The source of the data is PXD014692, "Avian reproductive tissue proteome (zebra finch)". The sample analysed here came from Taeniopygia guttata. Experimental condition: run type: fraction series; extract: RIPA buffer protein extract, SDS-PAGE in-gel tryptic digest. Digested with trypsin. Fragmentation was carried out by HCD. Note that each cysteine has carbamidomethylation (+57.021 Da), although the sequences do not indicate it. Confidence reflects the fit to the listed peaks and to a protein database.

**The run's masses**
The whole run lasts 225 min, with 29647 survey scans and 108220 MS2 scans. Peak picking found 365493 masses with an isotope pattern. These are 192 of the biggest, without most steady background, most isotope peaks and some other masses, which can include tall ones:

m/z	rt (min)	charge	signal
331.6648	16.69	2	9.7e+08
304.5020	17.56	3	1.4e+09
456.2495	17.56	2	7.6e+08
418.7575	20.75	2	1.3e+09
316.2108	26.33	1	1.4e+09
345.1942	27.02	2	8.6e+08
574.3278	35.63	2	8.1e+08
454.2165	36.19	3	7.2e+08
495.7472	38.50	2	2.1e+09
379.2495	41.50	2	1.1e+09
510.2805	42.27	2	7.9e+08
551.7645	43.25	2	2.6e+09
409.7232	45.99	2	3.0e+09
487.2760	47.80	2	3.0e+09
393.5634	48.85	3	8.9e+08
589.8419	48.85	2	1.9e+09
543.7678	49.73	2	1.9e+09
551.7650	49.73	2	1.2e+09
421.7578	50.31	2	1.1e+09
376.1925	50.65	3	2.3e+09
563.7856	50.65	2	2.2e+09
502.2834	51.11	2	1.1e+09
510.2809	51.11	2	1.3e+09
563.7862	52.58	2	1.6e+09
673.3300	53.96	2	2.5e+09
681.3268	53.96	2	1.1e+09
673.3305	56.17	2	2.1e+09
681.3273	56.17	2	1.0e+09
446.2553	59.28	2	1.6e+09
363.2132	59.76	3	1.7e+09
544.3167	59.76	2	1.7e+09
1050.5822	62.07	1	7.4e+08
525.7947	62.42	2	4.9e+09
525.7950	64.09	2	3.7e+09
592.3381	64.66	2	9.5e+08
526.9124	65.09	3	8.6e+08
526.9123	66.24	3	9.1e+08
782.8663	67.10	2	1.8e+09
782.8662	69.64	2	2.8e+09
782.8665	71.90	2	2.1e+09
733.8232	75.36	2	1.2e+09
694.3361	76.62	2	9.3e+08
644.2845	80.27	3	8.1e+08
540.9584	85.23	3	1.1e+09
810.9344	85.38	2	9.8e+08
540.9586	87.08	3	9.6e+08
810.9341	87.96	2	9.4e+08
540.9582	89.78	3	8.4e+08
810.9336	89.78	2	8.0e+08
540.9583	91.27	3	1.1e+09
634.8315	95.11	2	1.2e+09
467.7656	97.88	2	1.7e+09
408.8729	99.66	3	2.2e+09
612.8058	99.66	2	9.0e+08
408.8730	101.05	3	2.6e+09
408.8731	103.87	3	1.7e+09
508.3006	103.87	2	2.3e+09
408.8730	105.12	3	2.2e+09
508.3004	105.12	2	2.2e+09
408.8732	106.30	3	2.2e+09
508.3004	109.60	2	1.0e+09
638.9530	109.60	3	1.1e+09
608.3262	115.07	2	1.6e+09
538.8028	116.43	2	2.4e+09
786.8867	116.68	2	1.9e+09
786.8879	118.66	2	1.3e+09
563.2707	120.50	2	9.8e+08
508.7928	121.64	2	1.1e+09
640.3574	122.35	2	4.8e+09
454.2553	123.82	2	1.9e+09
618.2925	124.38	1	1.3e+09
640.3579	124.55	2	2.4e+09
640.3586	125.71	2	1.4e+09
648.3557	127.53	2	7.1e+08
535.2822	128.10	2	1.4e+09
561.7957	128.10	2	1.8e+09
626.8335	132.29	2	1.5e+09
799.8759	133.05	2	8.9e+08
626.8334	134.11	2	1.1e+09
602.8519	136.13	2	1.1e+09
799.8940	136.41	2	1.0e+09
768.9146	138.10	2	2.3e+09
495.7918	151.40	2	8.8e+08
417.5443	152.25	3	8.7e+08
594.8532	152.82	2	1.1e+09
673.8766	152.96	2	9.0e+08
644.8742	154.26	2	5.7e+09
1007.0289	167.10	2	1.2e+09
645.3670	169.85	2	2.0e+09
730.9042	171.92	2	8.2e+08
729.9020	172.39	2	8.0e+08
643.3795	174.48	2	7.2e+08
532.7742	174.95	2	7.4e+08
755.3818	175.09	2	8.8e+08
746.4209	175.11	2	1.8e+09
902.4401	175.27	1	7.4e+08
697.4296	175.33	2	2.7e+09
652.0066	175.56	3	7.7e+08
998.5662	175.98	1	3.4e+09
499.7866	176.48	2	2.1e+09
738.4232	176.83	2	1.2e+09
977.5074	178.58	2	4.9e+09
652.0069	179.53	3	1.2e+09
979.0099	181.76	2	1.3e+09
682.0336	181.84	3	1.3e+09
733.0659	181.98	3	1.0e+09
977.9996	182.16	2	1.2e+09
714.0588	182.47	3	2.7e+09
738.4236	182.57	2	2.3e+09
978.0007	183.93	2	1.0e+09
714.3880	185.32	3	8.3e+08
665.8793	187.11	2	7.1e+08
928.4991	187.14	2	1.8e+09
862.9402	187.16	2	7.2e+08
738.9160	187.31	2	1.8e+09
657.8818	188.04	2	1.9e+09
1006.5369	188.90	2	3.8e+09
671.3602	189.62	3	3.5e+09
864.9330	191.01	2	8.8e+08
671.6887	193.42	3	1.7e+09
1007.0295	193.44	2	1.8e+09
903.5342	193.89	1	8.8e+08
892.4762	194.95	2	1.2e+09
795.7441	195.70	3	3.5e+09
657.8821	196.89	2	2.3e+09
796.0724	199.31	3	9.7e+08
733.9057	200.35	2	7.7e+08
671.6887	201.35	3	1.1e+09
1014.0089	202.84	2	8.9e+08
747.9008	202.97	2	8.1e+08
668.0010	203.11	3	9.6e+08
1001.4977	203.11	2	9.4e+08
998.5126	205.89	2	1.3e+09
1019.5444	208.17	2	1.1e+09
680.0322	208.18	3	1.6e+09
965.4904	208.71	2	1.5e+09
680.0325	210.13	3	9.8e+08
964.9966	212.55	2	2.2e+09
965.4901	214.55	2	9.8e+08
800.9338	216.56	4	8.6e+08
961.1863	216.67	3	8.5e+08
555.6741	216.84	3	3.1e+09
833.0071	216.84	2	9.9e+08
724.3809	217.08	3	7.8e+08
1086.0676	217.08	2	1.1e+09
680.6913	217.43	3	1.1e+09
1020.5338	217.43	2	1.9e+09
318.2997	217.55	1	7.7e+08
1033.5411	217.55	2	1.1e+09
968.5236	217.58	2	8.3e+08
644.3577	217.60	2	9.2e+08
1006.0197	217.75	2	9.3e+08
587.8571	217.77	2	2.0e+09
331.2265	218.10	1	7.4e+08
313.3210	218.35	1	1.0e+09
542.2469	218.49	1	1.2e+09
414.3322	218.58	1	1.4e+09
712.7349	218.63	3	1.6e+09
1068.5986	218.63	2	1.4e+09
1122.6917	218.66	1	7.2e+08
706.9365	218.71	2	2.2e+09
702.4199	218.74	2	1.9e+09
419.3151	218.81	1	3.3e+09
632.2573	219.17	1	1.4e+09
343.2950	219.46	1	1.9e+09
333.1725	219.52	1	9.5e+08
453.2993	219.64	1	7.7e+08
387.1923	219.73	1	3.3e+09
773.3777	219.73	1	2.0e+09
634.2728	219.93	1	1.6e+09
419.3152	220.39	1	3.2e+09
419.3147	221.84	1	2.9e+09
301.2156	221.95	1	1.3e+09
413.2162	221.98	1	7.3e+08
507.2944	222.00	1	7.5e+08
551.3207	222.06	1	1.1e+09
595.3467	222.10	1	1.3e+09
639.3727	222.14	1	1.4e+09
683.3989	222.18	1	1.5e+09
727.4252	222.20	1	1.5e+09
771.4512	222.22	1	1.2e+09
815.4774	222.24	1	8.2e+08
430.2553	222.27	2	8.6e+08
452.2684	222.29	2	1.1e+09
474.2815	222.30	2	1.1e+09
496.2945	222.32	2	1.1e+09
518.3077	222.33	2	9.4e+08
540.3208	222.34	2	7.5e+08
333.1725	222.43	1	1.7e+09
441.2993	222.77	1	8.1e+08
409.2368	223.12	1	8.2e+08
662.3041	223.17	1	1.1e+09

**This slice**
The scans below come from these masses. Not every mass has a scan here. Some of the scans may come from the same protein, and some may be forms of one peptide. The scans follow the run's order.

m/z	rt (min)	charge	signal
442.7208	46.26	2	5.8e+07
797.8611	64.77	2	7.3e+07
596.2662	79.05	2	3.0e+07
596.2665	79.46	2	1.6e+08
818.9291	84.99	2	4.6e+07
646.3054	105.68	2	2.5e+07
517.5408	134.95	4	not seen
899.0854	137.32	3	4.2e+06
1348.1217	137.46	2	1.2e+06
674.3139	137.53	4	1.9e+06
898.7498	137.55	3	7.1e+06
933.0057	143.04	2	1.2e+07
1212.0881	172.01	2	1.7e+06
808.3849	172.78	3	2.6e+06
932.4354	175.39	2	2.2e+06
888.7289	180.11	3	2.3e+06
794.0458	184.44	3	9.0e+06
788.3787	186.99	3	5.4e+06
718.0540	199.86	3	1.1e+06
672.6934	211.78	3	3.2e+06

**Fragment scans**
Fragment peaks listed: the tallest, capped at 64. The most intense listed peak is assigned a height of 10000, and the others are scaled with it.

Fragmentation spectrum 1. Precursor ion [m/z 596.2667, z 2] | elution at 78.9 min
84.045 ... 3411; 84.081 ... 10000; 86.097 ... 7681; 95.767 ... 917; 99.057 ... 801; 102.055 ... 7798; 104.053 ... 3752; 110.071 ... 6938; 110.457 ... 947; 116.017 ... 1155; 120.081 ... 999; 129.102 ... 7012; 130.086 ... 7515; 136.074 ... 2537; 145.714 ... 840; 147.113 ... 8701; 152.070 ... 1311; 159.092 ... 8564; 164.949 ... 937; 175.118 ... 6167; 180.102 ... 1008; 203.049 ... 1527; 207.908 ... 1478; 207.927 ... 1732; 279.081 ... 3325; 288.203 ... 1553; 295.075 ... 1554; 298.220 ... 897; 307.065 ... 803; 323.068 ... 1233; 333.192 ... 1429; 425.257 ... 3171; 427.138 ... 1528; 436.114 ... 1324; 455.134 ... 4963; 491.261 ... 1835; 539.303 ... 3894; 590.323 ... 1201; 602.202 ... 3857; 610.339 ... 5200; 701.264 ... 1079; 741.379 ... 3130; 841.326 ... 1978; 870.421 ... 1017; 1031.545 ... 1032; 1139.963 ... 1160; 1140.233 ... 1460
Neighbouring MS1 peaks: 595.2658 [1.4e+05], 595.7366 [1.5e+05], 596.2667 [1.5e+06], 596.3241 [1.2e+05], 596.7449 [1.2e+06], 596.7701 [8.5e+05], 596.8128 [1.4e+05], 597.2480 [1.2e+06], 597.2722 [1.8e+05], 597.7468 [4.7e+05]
Assignments: K-NH3 immonium at 84.081, H immonium at 110.071, F immonium at 120.081, y1-H2O at 129.102, y1-NH3 at 130.086, y1 at 147.113, W immonium at 159.092, b1 at 203.049, y2 at 333.192, a3 at 427.138, b3 at 455.134, y4 at 491.261, b4 at 602.202, b5 at 701.264, b7-H2O at 841.326
Ranked matches:
#1 (ac)-CDHFVGTWK	very high

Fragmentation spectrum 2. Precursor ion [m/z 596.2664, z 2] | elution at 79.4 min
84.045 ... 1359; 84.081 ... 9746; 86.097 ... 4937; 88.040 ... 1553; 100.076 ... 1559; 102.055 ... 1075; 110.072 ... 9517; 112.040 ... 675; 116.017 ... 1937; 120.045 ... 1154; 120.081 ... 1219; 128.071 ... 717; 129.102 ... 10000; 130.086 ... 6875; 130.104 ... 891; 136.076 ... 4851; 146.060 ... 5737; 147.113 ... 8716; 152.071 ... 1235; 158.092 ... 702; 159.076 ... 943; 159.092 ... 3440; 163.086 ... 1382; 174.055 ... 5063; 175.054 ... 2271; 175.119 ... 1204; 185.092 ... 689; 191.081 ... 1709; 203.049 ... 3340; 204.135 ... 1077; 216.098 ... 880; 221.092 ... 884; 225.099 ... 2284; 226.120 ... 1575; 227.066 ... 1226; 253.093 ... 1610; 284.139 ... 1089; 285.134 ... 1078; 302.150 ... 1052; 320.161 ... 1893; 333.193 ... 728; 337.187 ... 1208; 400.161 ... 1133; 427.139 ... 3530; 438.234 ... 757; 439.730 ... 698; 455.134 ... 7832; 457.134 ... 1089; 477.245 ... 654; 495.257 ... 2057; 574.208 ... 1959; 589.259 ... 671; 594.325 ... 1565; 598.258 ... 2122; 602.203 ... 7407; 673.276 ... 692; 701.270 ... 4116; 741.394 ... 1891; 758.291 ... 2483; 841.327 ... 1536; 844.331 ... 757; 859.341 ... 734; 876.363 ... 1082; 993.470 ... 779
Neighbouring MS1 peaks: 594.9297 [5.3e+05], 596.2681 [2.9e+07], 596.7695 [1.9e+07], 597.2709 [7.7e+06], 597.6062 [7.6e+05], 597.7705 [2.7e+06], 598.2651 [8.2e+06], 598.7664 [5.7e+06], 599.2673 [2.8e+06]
Same precursor as scan 1 and at about the same time. Shared peaks include scan 1's b1, b3, b4, b5, y1 and y2.
Assignments: K-NH3 immonium at 84.081, D immonium at 88.040, H immonium at 110.072, F immonium at 120.081, y1-H2O at 129.102, y1-NH3 at 130.086, y1-H2O M+1 at 130.104, y1 at 147.113, GT internal at 159.076, W immonium at 159.092, a1 at 175.054, b1 at 203.049, DH-CO internal at 225.099, DH internal at 253.093, HF internal at 285.134, y2 at 333.193, DHF internal at 400.161, a3 at 427.139, b3 at 455.134, a4 at 574.208, b4 at 602.203, a5 at 673.276, b5 at 701.270, b6 at 758.291, b7-H2O at 841.327, b7 at 859.341
Ranked matches:
#1 (ac)-CDHFVGTWK	very high

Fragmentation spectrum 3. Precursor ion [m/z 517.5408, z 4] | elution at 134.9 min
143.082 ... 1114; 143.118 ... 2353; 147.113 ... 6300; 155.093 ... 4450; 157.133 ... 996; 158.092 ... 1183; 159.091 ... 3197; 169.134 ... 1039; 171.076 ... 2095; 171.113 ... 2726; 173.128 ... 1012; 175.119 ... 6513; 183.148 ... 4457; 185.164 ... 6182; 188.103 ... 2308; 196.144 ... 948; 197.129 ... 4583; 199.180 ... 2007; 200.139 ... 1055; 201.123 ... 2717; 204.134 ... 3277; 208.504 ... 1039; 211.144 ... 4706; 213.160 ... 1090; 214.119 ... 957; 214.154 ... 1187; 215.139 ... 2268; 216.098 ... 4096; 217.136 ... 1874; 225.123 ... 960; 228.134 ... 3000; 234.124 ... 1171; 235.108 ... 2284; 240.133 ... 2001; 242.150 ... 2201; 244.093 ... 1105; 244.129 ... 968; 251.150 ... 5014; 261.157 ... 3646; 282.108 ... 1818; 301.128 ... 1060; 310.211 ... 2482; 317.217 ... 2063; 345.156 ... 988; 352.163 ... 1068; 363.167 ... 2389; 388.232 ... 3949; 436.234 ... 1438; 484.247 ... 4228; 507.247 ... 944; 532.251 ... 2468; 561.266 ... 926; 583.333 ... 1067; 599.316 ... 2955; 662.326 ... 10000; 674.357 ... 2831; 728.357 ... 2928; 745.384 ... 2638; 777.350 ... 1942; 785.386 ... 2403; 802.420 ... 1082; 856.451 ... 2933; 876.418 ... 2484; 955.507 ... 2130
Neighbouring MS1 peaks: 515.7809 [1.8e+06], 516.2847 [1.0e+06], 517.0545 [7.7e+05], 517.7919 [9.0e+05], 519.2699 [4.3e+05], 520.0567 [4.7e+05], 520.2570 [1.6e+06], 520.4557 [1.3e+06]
Assignments: y1 at 147.113, W immonium at 159.091, y2-NH3 at 244.129, y2 at 261.157, PLV internal at 310.211, b10 2+ at 583.333, b5 at 599.316, y5 at 674.357, b6 at 728.357, y6-NH3 at 785.386, y6 at 802.420, b7 at 856.451, y16 2+ at 955.507
Ranked matches:
#1 RLDVDEKPLVVQLNWNK at M+1	very high

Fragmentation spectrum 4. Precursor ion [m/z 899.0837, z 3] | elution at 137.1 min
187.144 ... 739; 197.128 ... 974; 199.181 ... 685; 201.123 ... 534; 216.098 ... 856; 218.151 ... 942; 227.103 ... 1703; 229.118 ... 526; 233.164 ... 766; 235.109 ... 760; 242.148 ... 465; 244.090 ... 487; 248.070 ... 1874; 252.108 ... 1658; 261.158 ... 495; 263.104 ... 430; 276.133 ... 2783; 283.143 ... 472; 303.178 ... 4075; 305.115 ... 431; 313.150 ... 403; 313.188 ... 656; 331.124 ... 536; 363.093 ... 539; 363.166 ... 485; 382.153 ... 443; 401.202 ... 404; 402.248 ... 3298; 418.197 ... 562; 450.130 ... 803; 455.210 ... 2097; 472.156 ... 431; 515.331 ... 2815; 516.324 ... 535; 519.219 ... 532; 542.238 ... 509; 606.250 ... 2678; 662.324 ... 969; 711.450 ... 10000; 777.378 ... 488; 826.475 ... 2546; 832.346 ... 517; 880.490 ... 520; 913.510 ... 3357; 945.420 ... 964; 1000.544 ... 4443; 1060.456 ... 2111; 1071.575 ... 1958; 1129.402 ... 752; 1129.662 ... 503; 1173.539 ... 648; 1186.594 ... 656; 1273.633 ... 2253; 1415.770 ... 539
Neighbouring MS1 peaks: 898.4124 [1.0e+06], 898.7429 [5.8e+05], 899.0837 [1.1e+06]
Assignments: PV internal at 197.128, LS internal at 201.123, QD-CO internal at 216.098, PE internal at 227.103, ID internal at 229.118, QD internal at 244.090, SC internal at 248.070, b2 at 276.133, y2 at 303.178, QDS internal at 331.124, CSD internal at 363.093, y3 at 402.248, SCSD internal at 450.130, PEID internal at 455.210, y4 at 515.331, b4 at 519.219, b5 at 606.250, y6 at 711.450, y7 at 826.475, b7 at 832.346, y8 at 913.510, b8 at 945.420, y9 at 1000.544, b9 at 1060.456, y10 at 1071.575, b10 at 1173.539, y11 at 1186.594, y12 at 1273.633
Ranked matches:
#1 FQQDSPEIDLSCSDASSDPVLVQR at M+2	very high

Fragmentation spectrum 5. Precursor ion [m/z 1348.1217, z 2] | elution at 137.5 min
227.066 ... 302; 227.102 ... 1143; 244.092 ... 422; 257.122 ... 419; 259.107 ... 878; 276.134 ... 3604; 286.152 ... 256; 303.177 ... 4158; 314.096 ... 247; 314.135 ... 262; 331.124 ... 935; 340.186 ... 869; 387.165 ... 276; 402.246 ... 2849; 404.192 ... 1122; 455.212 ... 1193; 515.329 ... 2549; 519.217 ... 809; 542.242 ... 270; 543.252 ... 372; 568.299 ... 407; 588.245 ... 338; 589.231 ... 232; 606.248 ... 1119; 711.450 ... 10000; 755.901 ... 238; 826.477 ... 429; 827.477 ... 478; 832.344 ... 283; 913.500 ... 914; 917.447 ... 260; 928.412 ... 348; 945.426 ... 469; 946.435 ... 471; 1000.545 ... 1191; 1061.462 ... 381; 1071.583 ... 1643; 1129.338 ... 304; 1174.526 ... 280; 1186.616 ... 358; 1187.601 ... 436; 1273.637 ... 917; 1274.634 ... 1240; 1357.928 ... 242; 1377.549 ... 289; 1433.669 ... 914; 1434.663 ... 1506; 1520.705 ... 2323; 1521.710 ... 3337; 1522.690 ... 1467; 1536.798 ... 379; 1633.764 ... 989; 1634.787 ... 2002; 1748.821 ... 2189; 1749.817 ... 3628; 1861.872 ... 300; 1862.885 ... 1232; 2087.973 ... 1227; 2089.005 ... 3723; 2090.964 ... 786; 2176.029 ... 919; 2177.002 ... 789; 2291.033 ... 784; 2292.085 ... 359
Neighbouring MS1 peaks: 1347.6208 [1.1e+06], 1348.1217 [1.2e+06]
Assignments: PE internal at 227.102, QD internal at 244.092, QQ internal at 257.122, b2-NH3 at 259.107, b2 at 276.134, y2-NH3 at 286.152, y2 at 303.177, SPE internal at 314.135, QDS internal at 331.124, PEI internal at 340.186, b3-NH3 at 387.165, y3 at 402.246, b3 at 404.192, PEID internal at 455.212, y4 at 515.329, b4 at 519.217, PEIDL internal at 568.299, b5-H2O at 588.245, b5-NH3 at 589.231, b5 at 606.248, y6 at 711.450, y7 at 826.477, y7 M+1 at 827.477, b7 at 832.344, y8 at 913.500, b8-NH3 at 928.412, b8 at 945.426, b8 M+1 at 946.435, y9 at 1000.545, y10 at 1071.583, y11 at 1186.616, y12 at 1273.637, y12 M+1 at 1274.634, y13 at 1433.669, y13 M+1 at 1434.663, y14 at 1520.705, y14 M+1 at 1521.710, y15 at 1633.764, y16 at 1748.821, y16 M+1 at 1749.817, y17 at 1861.872, y17 M+1 at 1862.885, y19 at 2087.973
Ranked matches:
#1 FQQDSPEIDLSCSDASSDPVLVQR at M+2	very high

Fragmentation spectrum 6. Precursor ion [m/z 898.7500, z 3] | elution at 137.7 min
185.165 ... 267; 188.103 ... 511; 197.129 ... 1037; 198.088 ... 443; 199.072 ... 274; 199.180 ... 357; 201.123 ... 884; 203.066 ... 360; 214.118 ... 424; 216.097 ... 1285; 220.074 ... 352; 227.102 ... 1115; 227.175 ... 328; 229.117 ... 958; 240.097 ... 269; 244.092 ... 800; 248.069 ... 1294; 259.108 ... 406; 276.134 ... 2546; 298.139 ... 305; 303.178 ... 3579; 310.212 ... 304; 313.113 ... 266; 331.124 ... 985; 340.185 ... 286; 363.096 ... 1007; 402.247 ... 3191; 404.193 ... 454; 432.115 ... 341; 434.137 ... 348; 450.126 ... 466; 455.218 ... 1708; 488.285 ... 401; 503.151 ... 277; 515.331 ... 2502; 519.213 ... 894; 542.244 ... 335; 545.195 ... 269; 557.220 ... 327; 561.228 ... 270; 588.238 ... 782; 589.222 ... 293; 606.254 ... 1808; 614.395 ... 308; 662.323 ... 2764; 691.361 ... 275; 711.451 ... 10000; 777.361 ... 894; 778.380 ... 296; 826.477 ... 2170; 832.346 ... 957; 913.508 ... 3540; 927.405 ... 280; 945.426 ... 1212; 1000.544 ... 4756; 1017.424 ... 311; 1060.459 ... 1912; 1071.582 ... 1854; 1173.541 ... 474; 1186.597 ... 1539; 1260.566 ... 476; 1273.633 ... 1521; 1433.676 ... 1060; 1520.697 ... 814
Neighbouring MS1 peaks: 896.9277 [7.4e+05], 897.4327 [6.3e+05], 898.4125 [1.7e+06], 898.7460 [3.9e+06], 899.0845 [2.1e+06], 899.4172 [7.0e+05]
Assignments: PV internal at 197.129, LS internal at 201.123, DS internal at 203.066, QD-CO internal at 216.097, SC-CO internal at 220.074, PE internal at 227.102, ID internal at 229.117, QD internal at 244.092, SC internal at 248.069, b2-NH3 at 259.108, b2 at 276.134, y2 at 303.178, PVL internal at 310.212, QDS-H2O internal at 313.113, QDS internal at 331.124, PEI internal at 340.185, CSD internal at 363.096, y3 at 402.247, b3 at 404.193, CSDA internal at 434.137, SCSD internal at 450.126, y4 at 515.331, b4 at 519.213, b5-H2O at 588.238, b5-NH3 at 589.222, b5 at 606.254, y5 at 614.395, y6 at 711.451, y7 at 826.477, b7 at 832.346, y8 at 913.508, b8-H2O at 927.405, b8 at 945.426, y9 at 1000.544, b9 at 1060.459, y10 at 1071.582, b10 at 1173.541, y11 at 1186.597, b11 at 1260.566, y12 at 1273.633, y13 at 1433.676, y14 at 1520.697
Ranked matches:
#1 FQQDSPEIDLSCSDASSDPVLVQR at M+1	very high

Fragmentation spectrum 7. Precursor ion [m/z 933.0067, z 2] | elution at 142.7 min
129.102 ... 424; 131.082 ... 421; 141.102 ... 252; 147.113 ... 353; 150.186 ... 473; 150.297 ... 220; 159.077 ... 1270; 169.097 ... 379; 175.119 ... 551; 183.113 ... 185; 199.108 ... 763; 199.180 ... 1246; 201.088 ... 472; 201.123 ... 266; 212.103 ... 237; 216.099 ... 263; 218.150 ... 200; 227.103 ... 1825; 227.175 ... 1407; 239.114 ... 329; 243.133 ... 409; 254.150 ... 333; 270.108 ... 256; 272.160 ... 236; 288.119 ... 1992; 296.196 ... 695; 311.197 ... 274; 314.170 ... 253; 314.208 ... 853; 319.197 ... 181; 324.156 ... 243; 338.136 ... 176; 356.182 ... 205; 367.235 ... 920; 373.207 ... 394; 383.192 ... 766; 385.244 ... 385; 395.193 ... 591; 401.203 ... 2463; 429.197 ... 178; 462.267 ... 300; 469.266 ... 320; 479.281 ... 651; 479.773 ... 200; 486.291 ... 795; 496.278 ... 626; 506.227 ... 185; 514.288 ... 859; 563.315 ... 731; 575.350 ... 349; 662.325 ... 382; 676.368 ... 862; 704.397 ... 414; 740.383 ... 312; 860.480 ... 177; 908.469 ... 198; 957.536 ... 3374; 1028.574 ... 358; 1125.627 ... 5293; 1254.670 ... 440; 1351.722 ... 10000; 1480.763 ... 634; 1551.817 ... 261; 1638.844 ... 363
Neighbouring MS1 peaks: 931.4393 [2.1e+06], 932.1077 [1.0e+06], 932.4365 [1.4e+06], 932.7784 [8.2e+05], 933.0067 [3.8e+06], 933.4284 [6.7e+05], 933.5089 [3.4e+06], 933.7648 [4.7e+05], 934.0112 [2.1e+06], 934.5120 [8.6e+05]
Assignments: SA-CO internal at 131.082, PA-CO internal at 141.102, SA internal at 159.077, PA internal at 169.097, y1 at 175.119, LS-H2O internal at 183.113, EP-CO internal at 199.108, a2 at 199.180, AE internal at 201.088, LS internal at 201.123, EP internal at 227.103, b2 at 227.175, EL internal at 243.133, PGV internal at 254.150, SAE-H2O internal at 270.108, LSA internal at 272.160, SAE internal at 288.119, b3-H2O at 296.196, b3 at 314.208, PEP internal at 324.156, b4-H2O at 367.235, PGVE internal at 383.192, b4 at 385.244, PEPA internal at 395.193, LSAE internal at 401.203, y4 at 462.267, a5 at 486.291, b5-H2O at 496.278, b5 at 514.288, y11 2+ at 563.315, y5 at 575.350, y13 2+ at 676.368, y6 at 704.397, b7 at 740.383, y8 at 860.480, b9 at 908.469, y9 at 957.536, y10 at 1028.574, y11 at 1125.627, y12 at 1254.670, y13 at 1351.722, y14 at 1480.763, y16 at 1638.844
Ranked matches:
#1 LLSAEPEPAPGVELSSLR	very high

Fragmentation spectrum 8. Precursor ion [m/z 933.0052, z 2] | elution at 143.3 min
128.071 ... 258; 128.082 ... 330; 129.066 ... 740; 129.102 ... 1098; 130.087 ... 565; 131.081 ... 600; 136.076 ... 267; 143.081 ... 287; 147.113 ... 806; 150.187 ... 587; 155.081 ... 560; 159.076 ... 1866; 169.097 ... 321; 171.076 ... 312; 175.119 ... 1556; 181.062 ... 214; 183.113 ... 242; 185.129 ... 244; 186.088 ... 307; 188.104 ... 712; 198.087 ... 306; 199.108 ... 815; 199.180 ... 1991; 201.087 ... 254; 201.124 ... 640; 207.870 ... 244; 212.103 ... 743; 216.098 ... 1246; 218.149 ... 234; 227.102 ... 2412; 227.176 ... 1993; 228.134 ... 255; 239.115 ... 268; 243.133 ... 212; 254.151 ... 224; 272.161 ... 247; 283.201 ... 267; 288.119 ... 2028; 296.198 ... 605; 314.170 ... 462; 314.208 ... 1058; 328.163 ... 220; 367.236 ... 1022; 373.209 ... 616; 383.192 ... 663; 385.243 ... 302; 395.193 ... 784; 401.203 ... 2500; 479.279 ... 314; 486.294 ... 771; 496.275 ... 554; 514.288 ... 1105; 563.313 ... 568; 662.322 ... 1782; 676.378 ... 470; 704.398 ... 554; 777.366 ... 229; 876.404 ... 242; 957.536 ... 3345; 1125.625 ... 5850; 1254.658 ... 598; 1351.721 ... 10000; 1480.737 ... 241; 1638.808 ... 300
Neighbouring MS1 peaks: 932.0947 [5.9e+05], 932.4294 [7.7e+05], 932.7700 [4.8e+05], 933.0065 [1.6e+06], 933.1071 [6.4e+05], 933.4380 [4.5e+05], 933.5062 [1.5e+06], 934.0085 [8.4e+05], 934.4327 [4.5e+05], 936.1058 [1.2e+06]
The same precursor as scan 7. Shared peaks include scan 7's y6, y9, y11, y11 2+, y12, y13, y13 2+ and y14.
Assignments: SA-CO internal at 131.081, PG internal at 155.081, SA internal at 159.076, PA internal at 169.097, y1 at 175.119, LS-H2O internal at 183.113, EP-CO internal at 199.108, a2 at 199.180, AE internal at 201.087, LS internal at 201.124, EP internal at 227.102, b2 at 227.176, EL internal at 243.133, PGV internal at 254.151, LSA internal at 272.161, SAE internal at 288.119, b3-H2O at 296.198, b3 at 314.208, b4-H2O at 367.236, PGVE internal at 383.192, b4 at 385.243, PEPA internal at 395.193, LSAE internal at 401.203, y9 2+ at 479.279, a5 at 486.294, b5-H2O at 496.275, b5 at 514.288, y11 2+ at 563.313, y13 2+ at 676.378, y6 at 704.398, y9 at 957.536, y11 at 1125.625, y12 at 1254.658, y13 at 1351.721, y14 at 1480.737, y16 at 1638.808
Ranked matches:
#1 LLSAEPEPAPGVELSSLR	very high

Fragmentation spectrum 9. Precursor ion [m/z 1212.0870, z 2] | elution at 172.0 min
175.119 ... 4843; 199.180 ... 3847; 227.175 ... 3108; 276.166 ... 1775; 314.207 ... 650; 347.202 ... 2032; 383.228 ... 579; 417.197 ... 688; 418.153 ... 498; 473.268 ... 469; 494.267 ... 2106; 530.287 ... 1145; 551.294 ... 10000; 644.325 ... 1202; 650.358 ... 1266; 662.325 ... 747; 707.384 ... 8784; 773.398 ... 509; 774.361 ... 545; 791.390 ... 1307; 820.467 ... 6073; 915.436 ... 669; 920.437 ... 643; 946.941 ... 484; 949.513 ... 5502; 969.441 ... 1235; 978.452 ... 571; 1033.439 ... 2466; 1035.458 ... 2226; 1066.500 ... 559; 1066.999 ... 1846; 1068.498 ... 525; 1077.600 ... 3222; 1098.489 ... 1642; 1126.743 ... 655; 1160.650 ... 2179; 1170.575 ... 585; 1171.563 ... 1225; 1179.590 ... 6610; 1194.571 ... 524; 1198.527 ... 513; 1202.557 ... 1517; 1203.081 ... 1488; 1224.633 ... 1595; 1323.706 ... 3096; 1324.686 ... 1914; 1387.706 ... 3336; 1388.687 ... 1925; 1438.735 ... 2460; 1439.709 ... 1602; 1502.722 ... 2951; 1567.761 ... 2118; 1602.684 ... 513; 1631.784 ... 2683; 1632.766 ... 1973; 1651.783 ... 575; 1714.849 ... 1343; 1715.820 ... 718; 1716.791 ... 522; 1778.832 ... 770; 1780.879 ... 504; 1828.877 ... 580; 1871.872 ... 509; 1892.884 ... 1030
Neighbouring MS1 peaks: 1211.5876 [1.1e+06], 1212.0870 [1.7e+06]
Assignments: y1 at 175.119, a2 at 199.180, b2 at 227.175, y2 at 276.166, b3 at 314.207, y3 at 347.202, b4-H2O at 383.228, LSSE internal at 417.197, SSEN internal at 418.153, y4 at 494.267, b5 at 530.287, y5 at 551.294, b6 at 644.325, y6 at 650.358, y7 at 707.384, b7-H2O at 773.398, b7-NH3 at 774.361, b7 at 791.390, y8 at 820.467, b8 at 920.437, y16 2+ at 946.941, y9 at 949.513, b9 at 1035.458, y19-CH4SO 2+ at 1066.500, y19-CH4SO 2+ M+1 at 1066.999, y10 at 1077.600, y19 2+ at 1098.489, parent-CH4SO 2+ at 1179.590, b10 at 1198.527, parent-H2O 2+ at 1202.557, parent-NH3 2+ at 1203.081, y11 at 1224.633, y12-CH4SO at 1323.706, y12 at 1387.706, y13-CH4SO at 1438.735, y13 at 1502.722, b13 at 1602.684, y14 at 1631.784, b14-CH4SO at 1651.783, y15-CH4SO at 1714.849, y15 at 1778.832, y16-CH4SO at 1828.877, b16 at 1871.872, y16 at 1892.884
Ranked matches:
#1 LLSSENFEDYM(ox)KELGVGFATR at M+1	very high

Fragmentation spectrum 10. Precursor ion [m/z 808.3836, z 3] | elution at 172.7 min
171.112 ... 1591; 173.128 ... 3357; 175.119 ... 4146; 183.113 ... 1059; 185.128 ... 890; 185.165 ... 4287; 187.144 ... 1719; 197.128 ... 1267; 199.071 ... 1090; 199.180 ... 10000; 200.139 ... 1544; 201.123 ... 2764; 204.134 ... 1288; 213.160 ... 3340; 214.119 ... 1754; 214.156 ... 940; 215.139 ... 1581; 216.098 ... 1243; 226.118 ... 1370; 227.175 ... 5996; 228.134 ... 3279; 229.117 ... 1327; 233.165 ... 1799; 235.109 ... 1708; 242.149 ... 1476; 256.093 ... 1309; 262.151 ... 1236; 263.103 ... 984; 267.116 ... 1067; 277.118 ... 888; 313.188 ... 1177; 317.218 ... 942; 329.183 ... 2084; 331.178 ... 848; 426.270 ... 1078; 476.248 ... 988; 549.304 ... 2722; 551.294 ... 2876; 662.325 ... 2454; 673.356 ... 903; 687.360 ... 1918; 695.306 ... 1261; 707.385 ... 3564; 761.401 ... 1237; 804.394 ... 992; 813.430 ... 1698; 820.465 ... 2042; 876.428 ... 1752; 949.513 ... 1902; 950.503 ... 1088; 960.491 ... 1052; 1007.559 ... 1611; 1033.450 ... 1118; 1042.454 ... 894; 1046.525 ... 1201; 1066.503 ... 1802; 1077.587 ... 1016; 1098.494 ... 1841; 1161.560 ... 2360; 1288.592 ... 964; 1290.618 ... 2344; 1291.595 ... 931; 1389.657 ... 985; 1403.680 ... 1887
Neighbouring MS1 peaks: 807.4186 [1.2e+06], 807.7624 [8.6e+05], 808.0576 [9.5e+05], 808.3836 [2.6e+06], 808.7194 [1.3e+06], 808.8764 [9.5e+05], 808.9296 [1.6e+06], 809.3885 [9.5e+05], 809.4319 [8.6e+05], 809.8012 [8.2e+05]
Assignments: y1 at 175.119, a2 at 199.180, GVG internal at 214.119, b2 at 227.175, y5 at 551.294, y7 at 707.385, y8 at 820.465, y9 at 949.513
Ranked matches:
#1 LLSSEN(deam)FEDYM(ox)KELGVGFATR	low
#2 LLSSENFEDYM(ox)KELGVGFATR at M+1	low
Either deamidation, or the instrument picked a heavier isotope.

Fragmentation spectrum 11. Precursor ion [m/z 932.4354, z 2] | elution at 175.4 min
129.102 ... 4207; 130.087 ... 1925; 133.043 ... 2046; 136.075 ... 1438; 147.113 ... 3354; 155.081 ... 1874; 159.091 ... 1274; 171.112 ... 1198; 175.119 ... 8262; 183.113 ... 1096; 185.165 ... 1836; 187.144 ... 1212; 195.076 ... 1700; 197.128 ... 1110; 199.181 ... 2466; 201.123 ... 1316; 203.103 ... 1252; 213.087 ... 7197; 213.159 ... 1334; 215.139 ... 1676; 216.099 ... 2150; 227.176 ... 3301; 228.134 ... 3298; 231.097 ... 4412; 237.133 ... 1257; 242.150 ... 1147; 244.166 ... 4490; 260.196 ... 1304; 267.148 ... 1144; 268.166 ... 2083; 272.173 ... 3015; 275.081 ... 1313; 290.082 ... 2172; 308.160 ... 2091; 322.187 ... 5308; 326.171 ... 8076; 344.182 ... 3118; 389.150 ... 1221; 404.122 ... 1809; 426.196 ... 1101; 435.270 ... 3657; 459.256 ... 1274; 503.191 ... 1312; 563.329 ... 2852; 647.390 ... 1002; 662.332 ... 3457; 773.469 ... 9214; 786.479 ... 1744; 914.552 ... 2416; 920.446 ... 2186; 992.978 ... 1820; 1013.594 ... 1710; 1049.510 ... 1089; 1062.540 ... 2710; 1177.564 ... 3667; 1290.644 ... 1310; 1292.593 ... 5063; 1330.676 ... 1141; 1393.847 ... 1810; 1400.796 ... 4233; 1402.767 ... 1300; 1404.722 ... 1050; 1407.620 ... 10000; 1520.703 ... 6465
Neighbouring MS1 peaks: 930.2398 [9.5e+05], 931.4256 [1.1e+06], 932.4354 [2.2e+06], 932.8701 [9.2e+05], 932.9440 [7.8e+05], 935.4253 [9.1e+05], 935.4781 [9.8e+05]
Assignments: C(cam) immonium at 133.043, y1 at 175.119, TI-CO internal at 187.144, TI-H2O internal at 197.128, IL-CO internal at 199.181, a2 at 203.103, b2-H2O at 213.087, TI internal at 215.139, IL internal at 227.176, b2 at 231.097, LQ internal at 242.150, EC internal at 290.082, y2 at 322.187, b3-H2O at 326.171, b3 at 344.182, y3 at 435.270, y4 at 563.329, y6 at 773.469, y8 at 1062.540, y9 at 1177.564, y10 at 1292.593, y11 at 1407.620, y12 at 1520.703
Ranked matches:
#1 ETILDDDECPLQIFR	high

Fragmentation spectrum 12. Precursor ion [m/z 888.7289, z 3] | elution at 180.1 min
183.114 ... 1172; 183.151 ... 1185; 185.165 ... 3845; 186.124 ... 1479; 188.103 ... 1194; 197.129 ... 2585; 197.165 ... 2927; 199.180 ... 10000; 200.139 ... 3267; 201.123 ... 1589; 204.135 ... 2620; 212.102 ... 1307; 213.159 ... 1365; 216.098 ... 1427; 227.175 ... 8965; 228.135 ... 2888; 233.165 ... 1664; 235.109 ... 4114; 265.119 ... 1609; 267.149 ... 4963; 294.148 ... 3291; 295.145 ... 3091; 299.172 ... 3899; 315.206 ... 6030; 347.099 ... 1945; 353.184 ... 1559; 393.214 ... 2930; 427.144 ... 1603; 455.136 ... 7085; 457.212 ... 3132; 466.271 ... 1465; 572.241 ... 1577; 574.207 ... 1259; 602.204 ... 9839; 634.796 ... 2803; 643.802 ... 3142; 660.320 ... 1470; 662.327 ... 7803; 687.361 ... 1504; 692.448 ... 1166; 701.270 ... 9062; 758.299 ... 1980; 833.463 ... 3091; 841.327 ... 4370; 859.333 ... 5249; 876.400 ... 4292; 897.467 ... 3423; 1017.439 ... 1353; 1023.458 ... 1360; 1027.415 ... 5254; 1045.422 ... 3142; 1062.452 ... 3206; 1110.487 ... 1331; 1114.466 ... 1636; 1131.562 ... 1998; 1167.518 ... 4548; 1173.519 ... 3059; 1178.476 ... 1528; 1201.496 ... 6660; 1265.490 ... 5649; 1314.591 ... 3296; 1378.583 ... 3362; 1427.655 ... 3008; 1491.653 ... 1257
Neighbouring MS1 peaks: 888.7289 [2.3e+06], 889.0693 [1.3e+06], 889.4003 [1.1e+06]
Against scan 1, the neutral mass is about 1472.65 Da heavier. Shared peaks include that scan's b3, b4 and b5.
Assignments: y2 at 294.148, y3-CH4SO at 393.214, a3 at 427.144, b3 at 455.136, y3 at 457.212, y4 at 572.241, a4 at 574.207, b4 at 602.204, b10-H2O 2+ at 634.796, b10 2+ at 643.802, b5 at 701.270, b6 at 758.299, b7-H2O at 841.327, b7 at 859.333, b8-H2O at 1027.415, b8 at 1045.422, y9-CH4SO at 1114.466, b9 at 1173.519, y9 at 1178.476, y10-CH4SO at 1201.496, y10 at 1265.490, y11-CH4SO at 1314.591, y11 at 1378.583, y12 at 1491.653
Ranked matches:
#1 (ac)-CDHFVGTWKLLSSENFEDYM(ox)K	very high

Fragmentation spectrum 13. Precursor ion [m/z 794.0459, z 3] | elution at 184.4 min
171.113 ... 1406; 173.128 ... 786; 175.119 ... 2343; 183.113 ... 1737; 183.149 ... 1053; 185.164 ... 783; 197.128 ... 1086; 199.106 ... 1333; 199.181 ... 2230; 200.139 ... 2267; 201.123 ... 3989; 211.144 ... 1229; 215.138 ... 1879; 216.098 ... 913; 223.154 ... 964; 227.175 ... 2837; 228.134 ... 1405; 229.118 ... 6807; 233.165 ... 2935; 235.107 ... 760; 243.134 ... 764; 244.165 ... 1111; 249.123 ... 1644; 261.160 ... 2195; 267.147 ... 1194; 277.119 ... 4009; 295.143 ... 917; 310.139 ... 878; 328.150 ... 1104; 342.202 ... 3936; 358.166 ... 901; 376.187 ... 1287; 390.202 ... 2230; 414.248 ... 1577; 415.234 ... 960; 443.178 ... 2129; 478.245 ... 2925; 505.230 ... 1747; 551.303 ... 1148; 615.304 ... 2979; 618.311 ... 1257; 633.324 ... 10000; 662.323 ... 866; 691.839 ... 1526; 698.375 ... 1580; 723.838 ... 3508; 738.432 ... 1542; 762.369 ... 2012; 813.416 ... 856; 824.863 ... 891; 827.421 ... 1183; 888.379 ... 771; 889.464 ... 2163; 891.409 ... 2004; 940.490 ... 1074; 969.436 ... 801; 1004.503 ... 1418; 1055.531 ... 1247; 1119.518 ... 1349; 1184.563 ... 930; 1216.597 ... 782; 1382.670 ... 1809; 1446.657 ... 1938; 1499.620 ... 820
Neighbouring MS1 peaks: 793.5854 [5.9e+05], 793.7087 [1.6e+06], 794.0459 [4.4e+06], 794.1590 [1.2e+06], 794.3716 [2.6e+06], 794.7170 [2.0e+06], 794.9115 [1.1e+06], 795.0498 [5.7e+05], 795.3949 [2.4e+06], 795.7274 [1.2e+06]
Assignments: y1 at 175.119, a2 at 201.123, b2 at 229.118, PTE-H2O internal at 310.139, PTE internal at 328.150, b3 at 342.202, DLF internal at 376.187, LFE internal at 390.202, y4-CH4SO at 414.248, DPTE internal at 443.178, y4 at 478.245, DLFE internal at 505.230, y5-CH4SO at 551.303, y5 at 615.304, b5 at 618.311, y12-CH4SO 2+ at 691.839, y6-CH4SO at 698.375, y12 2+ at 723.838, y6 at 762.369, y14 2+ at 824.863, y7-CH4SO at 827.421, y7 at 891.409, y8 at 1004.503, y9-CH4SO at 1055.531, y9 at 1119.518, y10-CH4SO at 1184.563, y12-CH4SO at 1382.670, y12 at 1446.657
Ranked matches:
#1 LDLFEISDPTEDLEFHGVM(ox)R at M+1	very high

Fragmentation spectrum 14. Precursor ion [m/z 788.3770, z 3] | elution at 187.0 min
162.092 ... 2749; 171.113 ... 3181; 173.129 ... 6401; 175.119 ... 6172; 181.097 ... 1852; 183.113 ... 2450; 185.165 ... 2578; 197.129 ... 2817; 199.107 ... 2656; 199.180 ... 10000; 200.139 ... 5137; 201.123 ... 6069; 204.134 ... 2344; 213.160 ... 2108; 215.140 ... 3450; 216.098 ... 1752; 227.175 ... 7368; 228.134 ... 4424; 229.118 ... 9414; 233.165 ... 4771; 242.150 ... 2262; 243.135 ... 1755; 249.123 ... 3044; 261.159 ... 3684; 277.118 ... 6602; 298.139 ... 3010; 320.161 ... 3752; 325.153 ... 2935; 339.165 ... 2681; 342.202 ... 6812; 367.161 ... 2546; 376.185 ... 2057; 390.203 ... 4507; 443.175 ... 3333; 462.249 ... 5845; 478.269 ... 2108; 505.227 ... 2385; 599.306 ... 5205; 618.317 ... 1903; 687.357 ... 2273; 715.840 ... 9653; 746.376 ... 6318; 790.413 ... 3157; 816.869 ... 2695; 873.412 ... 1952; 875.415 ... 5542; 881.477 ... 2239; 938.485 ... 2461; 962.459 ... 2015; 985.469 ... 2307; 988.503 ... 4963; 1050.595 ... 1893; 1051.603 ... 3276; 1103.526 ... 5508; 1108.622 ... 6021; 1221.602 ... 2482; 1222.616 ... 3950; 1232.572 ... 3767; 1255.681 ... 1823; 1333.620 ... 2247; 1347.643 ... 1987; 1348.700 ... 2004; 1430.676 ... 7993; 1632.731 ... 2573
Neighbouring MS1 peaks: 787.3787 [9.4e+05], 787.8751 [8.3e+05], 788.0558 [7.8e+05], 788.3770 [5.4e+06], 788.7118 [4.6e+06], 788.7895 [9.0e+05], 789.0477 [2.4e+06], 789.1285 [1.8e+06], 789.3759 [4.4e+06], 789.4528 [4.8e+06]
Assignments: y1 at 175.119, a2 at 201.123, b2 at 229.118, b3 at 342.202, DLF internal at 376.185, LFE internal at 390.203, DPTE internal at 443.175, y4 at 462.249, DLFE internal at 505.227, y5 at 599.306, b5 at 618.317, y12 2+ at 715.840, y6 at 746.376, y14 2+ at 816.869, y15 2+ at 873.412, y7 at 875.415, y8 at 988.503, y9 at 1103.526, y10 at 1232.572, y11 at 1333.620, y12 at 1430.676, y14 at 1632.731
Ranked matches:
#1 LDLFEISDPTEDLEFHGVMR	very high

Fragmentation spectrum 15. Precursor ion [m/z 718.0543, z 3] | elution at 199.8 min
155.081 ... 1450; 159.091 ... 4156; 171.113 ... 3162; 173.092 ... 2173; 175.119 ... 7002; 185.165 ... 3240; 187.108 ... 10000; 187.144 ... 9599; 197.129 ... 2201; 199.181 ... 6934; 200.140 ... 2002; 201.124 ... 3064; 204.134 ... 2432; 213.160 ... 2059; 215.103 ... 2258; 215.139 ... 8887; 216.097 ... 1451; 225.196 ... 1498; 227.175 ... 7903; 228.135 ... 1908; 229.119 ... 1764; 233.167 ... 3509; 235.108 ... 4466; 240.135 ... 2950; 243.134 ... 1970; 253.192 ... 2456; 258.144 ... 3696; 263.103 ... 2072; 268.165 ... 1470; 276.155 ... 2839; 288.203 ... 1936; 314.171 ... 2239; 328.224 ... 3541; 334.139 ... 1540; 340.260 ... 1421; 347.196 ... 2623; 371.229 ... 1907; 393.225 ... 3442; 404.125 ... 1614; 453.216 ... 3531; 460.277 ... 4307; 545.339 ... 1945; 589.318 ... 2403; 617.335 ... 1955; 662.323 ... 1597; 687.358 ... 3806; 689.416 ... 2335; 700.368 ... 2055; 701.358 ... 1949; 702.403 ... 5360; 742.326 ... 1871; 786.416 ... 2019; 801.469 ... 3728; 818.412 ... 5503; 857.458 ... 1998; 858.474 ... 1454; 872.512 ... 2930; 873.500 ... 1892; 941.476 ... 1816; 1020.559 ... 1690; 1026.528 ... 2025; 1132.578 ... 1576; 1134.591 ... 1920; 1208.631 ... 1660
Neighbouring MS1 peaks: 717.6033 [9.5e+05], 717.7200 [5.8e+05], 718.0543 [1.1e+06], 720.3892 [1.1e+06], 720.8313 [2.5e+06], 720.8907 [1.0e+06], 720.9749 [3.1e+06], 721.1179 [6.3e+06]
Assignments: a2 at 187.144, b2-H2O at 197.129, b2 at 215.139, y2-H2O at 258.144, y2 at 276.155, IEA internal at 314.171, b3 at 328.224, ADF internal at 334.139, ILL internal at 340.260, y3-H2O at 371.229, y4 at 460.277, y5 at 589.318, y6 at 702.403, y7 at 801.469, y8 at 872.512, b11 at 1132.578, y10 at 1134.591
Ranked matches:
#1 TILLSTTDTADFAVIEALEK at M+1	very high

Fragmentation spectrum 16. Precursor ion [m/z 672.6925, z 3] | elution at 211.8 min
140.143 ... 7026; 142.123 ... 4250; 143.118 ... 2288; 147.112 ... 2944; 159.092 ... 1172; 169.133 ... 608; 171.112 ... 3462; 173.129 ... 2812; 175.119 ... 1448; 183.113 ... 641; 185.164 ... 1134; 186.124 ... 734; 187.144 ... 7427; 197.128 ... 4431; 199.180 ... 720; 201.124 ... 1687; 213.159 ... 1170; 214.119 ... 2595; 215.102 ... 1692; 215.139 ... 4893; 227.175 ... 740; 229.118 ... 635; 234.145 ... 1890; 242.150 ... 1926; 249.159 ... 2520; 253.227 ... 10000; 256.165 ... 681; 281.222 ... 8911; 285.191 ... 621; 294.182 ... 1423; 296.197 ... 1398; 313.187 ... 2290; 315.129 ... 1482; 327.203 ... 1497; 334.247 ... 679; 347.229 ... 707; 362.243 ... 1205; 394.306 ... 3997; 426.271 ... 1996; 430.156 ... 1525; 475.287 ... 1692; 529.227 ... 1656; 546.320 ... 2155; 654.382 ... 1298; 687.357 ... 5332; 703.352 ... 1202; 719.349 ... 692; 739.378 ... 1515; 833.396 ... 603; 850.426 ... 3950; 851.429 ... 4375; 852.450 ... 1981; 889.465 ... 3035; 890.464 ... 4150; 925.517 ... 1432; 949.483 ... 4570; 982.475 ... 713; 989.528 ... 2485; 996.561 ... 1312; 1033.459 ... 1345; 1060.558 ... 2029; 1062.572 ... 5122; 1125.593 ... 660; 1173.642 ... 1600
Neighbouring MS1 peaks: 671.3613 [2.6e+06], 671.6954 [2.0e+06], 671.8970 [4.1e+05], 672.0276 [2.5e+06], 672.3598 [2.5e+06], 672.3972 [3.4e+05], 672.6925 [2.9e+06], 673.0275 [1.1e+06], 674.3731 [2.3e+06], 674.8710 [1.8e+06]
Assignments: y1 at 147.112, y3 2+ at 183.113, a2 at 187.144, b2-H2O at 197.128, b2 at 215.139, y2 at 294.182, b3-H2O at 296.197, DAQ internal at 315.129, DAQD internal at 430.156, y6 at 739.378, y15 2+ at 851.429, y7 at 852.450, y8 at 989.528, y9-CH4SO at 996.561, y9 at 1060.558, y10 at 1173.642
Ranked matches:
#1 ITVDAQDVLAHLVQM(ox)AFK at M+1	very high

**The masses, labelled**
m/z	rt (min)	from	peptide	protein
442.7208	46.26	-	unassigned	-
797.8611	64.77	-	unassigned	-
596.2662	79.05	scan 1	(ac)-CDHFVGTWK	Fatty acid binding protein 4 (H0ZN48)
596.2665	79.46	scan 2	(ac)-CDHFVGTWK	Fatty acid binding protein 4 (H0ZN48)
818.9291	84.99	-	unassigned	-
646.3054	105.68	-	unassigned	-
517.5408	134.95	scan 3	RLDVDEKPLVVQLNWNK at M+1	AFDN
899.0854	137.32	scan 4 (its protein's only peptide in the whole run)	FQQDSPEIDLSCSDASSDPVLVQR at M+2	CAMP (rests on one peptide)
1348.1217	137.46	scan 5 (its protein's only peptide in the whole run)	FQQDSPEIDLSCSDASSDPVLVQR at M+2	CAMP (rests on one peptide)
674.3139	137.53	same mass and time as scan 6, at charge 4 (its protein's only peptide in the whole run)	FQQDSPEIDLSCSDASSDPVLVQR at M+1	CAMP (rests on one peptide)
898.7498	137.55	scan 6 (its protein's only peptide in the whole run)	FQQDSPEIDLSCSDASSDPVLVQR at M+1	CAMP (rests on one peptide)
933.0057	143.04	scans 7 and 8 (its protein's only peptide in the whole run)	LLSAEPEPAPGVELSSLR	CAMP (rests on one peptide)
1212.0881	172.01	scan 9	LLSSENFEDYM(ox)KELGVGFATR at M+1	Fatty acid binding protein 4 (H0ZN48)
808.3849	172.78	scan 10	LLSSEN(deam)FEDYM(ox)KELGVGFATR (uncertain)	Fatty acid binding protein 4 (H0ZN48)
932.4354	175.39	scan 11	ETILDDDECPLQIFR	AFDN
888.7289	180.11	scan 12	(ac)-CDHFVGTWKLLSSENFEDYM(ox)K	Fatty acid binding protein 4 (H0ZN48)
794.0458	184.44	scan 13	LDLFEISDPTEDLEFHGVM(ox)R at M+1	AFDN
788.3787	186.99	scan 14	LDLFEISDPTEDLEFHGVMR	AFDN
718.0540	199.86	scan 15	TILLSTTDTADFAVIEALEK at M+1	AFDN
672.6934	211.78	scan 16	ITVDAQDVLAHLVQM(ox)AFK at M+1	AFDN

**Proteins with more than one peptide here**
- Scans 1, 2, 9, 10 and 12: 3 peptides of Fatty acid binding protein 4 (LOC100223994, H0ZN48). These scans cover residues 2-31 of its 132 residues.
- Scans 3, 11, 13, 14, 15 and 16: 5 peptides of Afadin (AFDN, A0A674GN99). These scans cover residues 27-46, 105-121, 267-286, 318-332 and 719-736 of its 1837 residues.
- Scans 4, 5, 6, 7 and 8: 2 peptides of CTHL2 protein (CAMP, A0A674GXT6). These scans cover residues 102-119 and 158-181 of its 211 residues.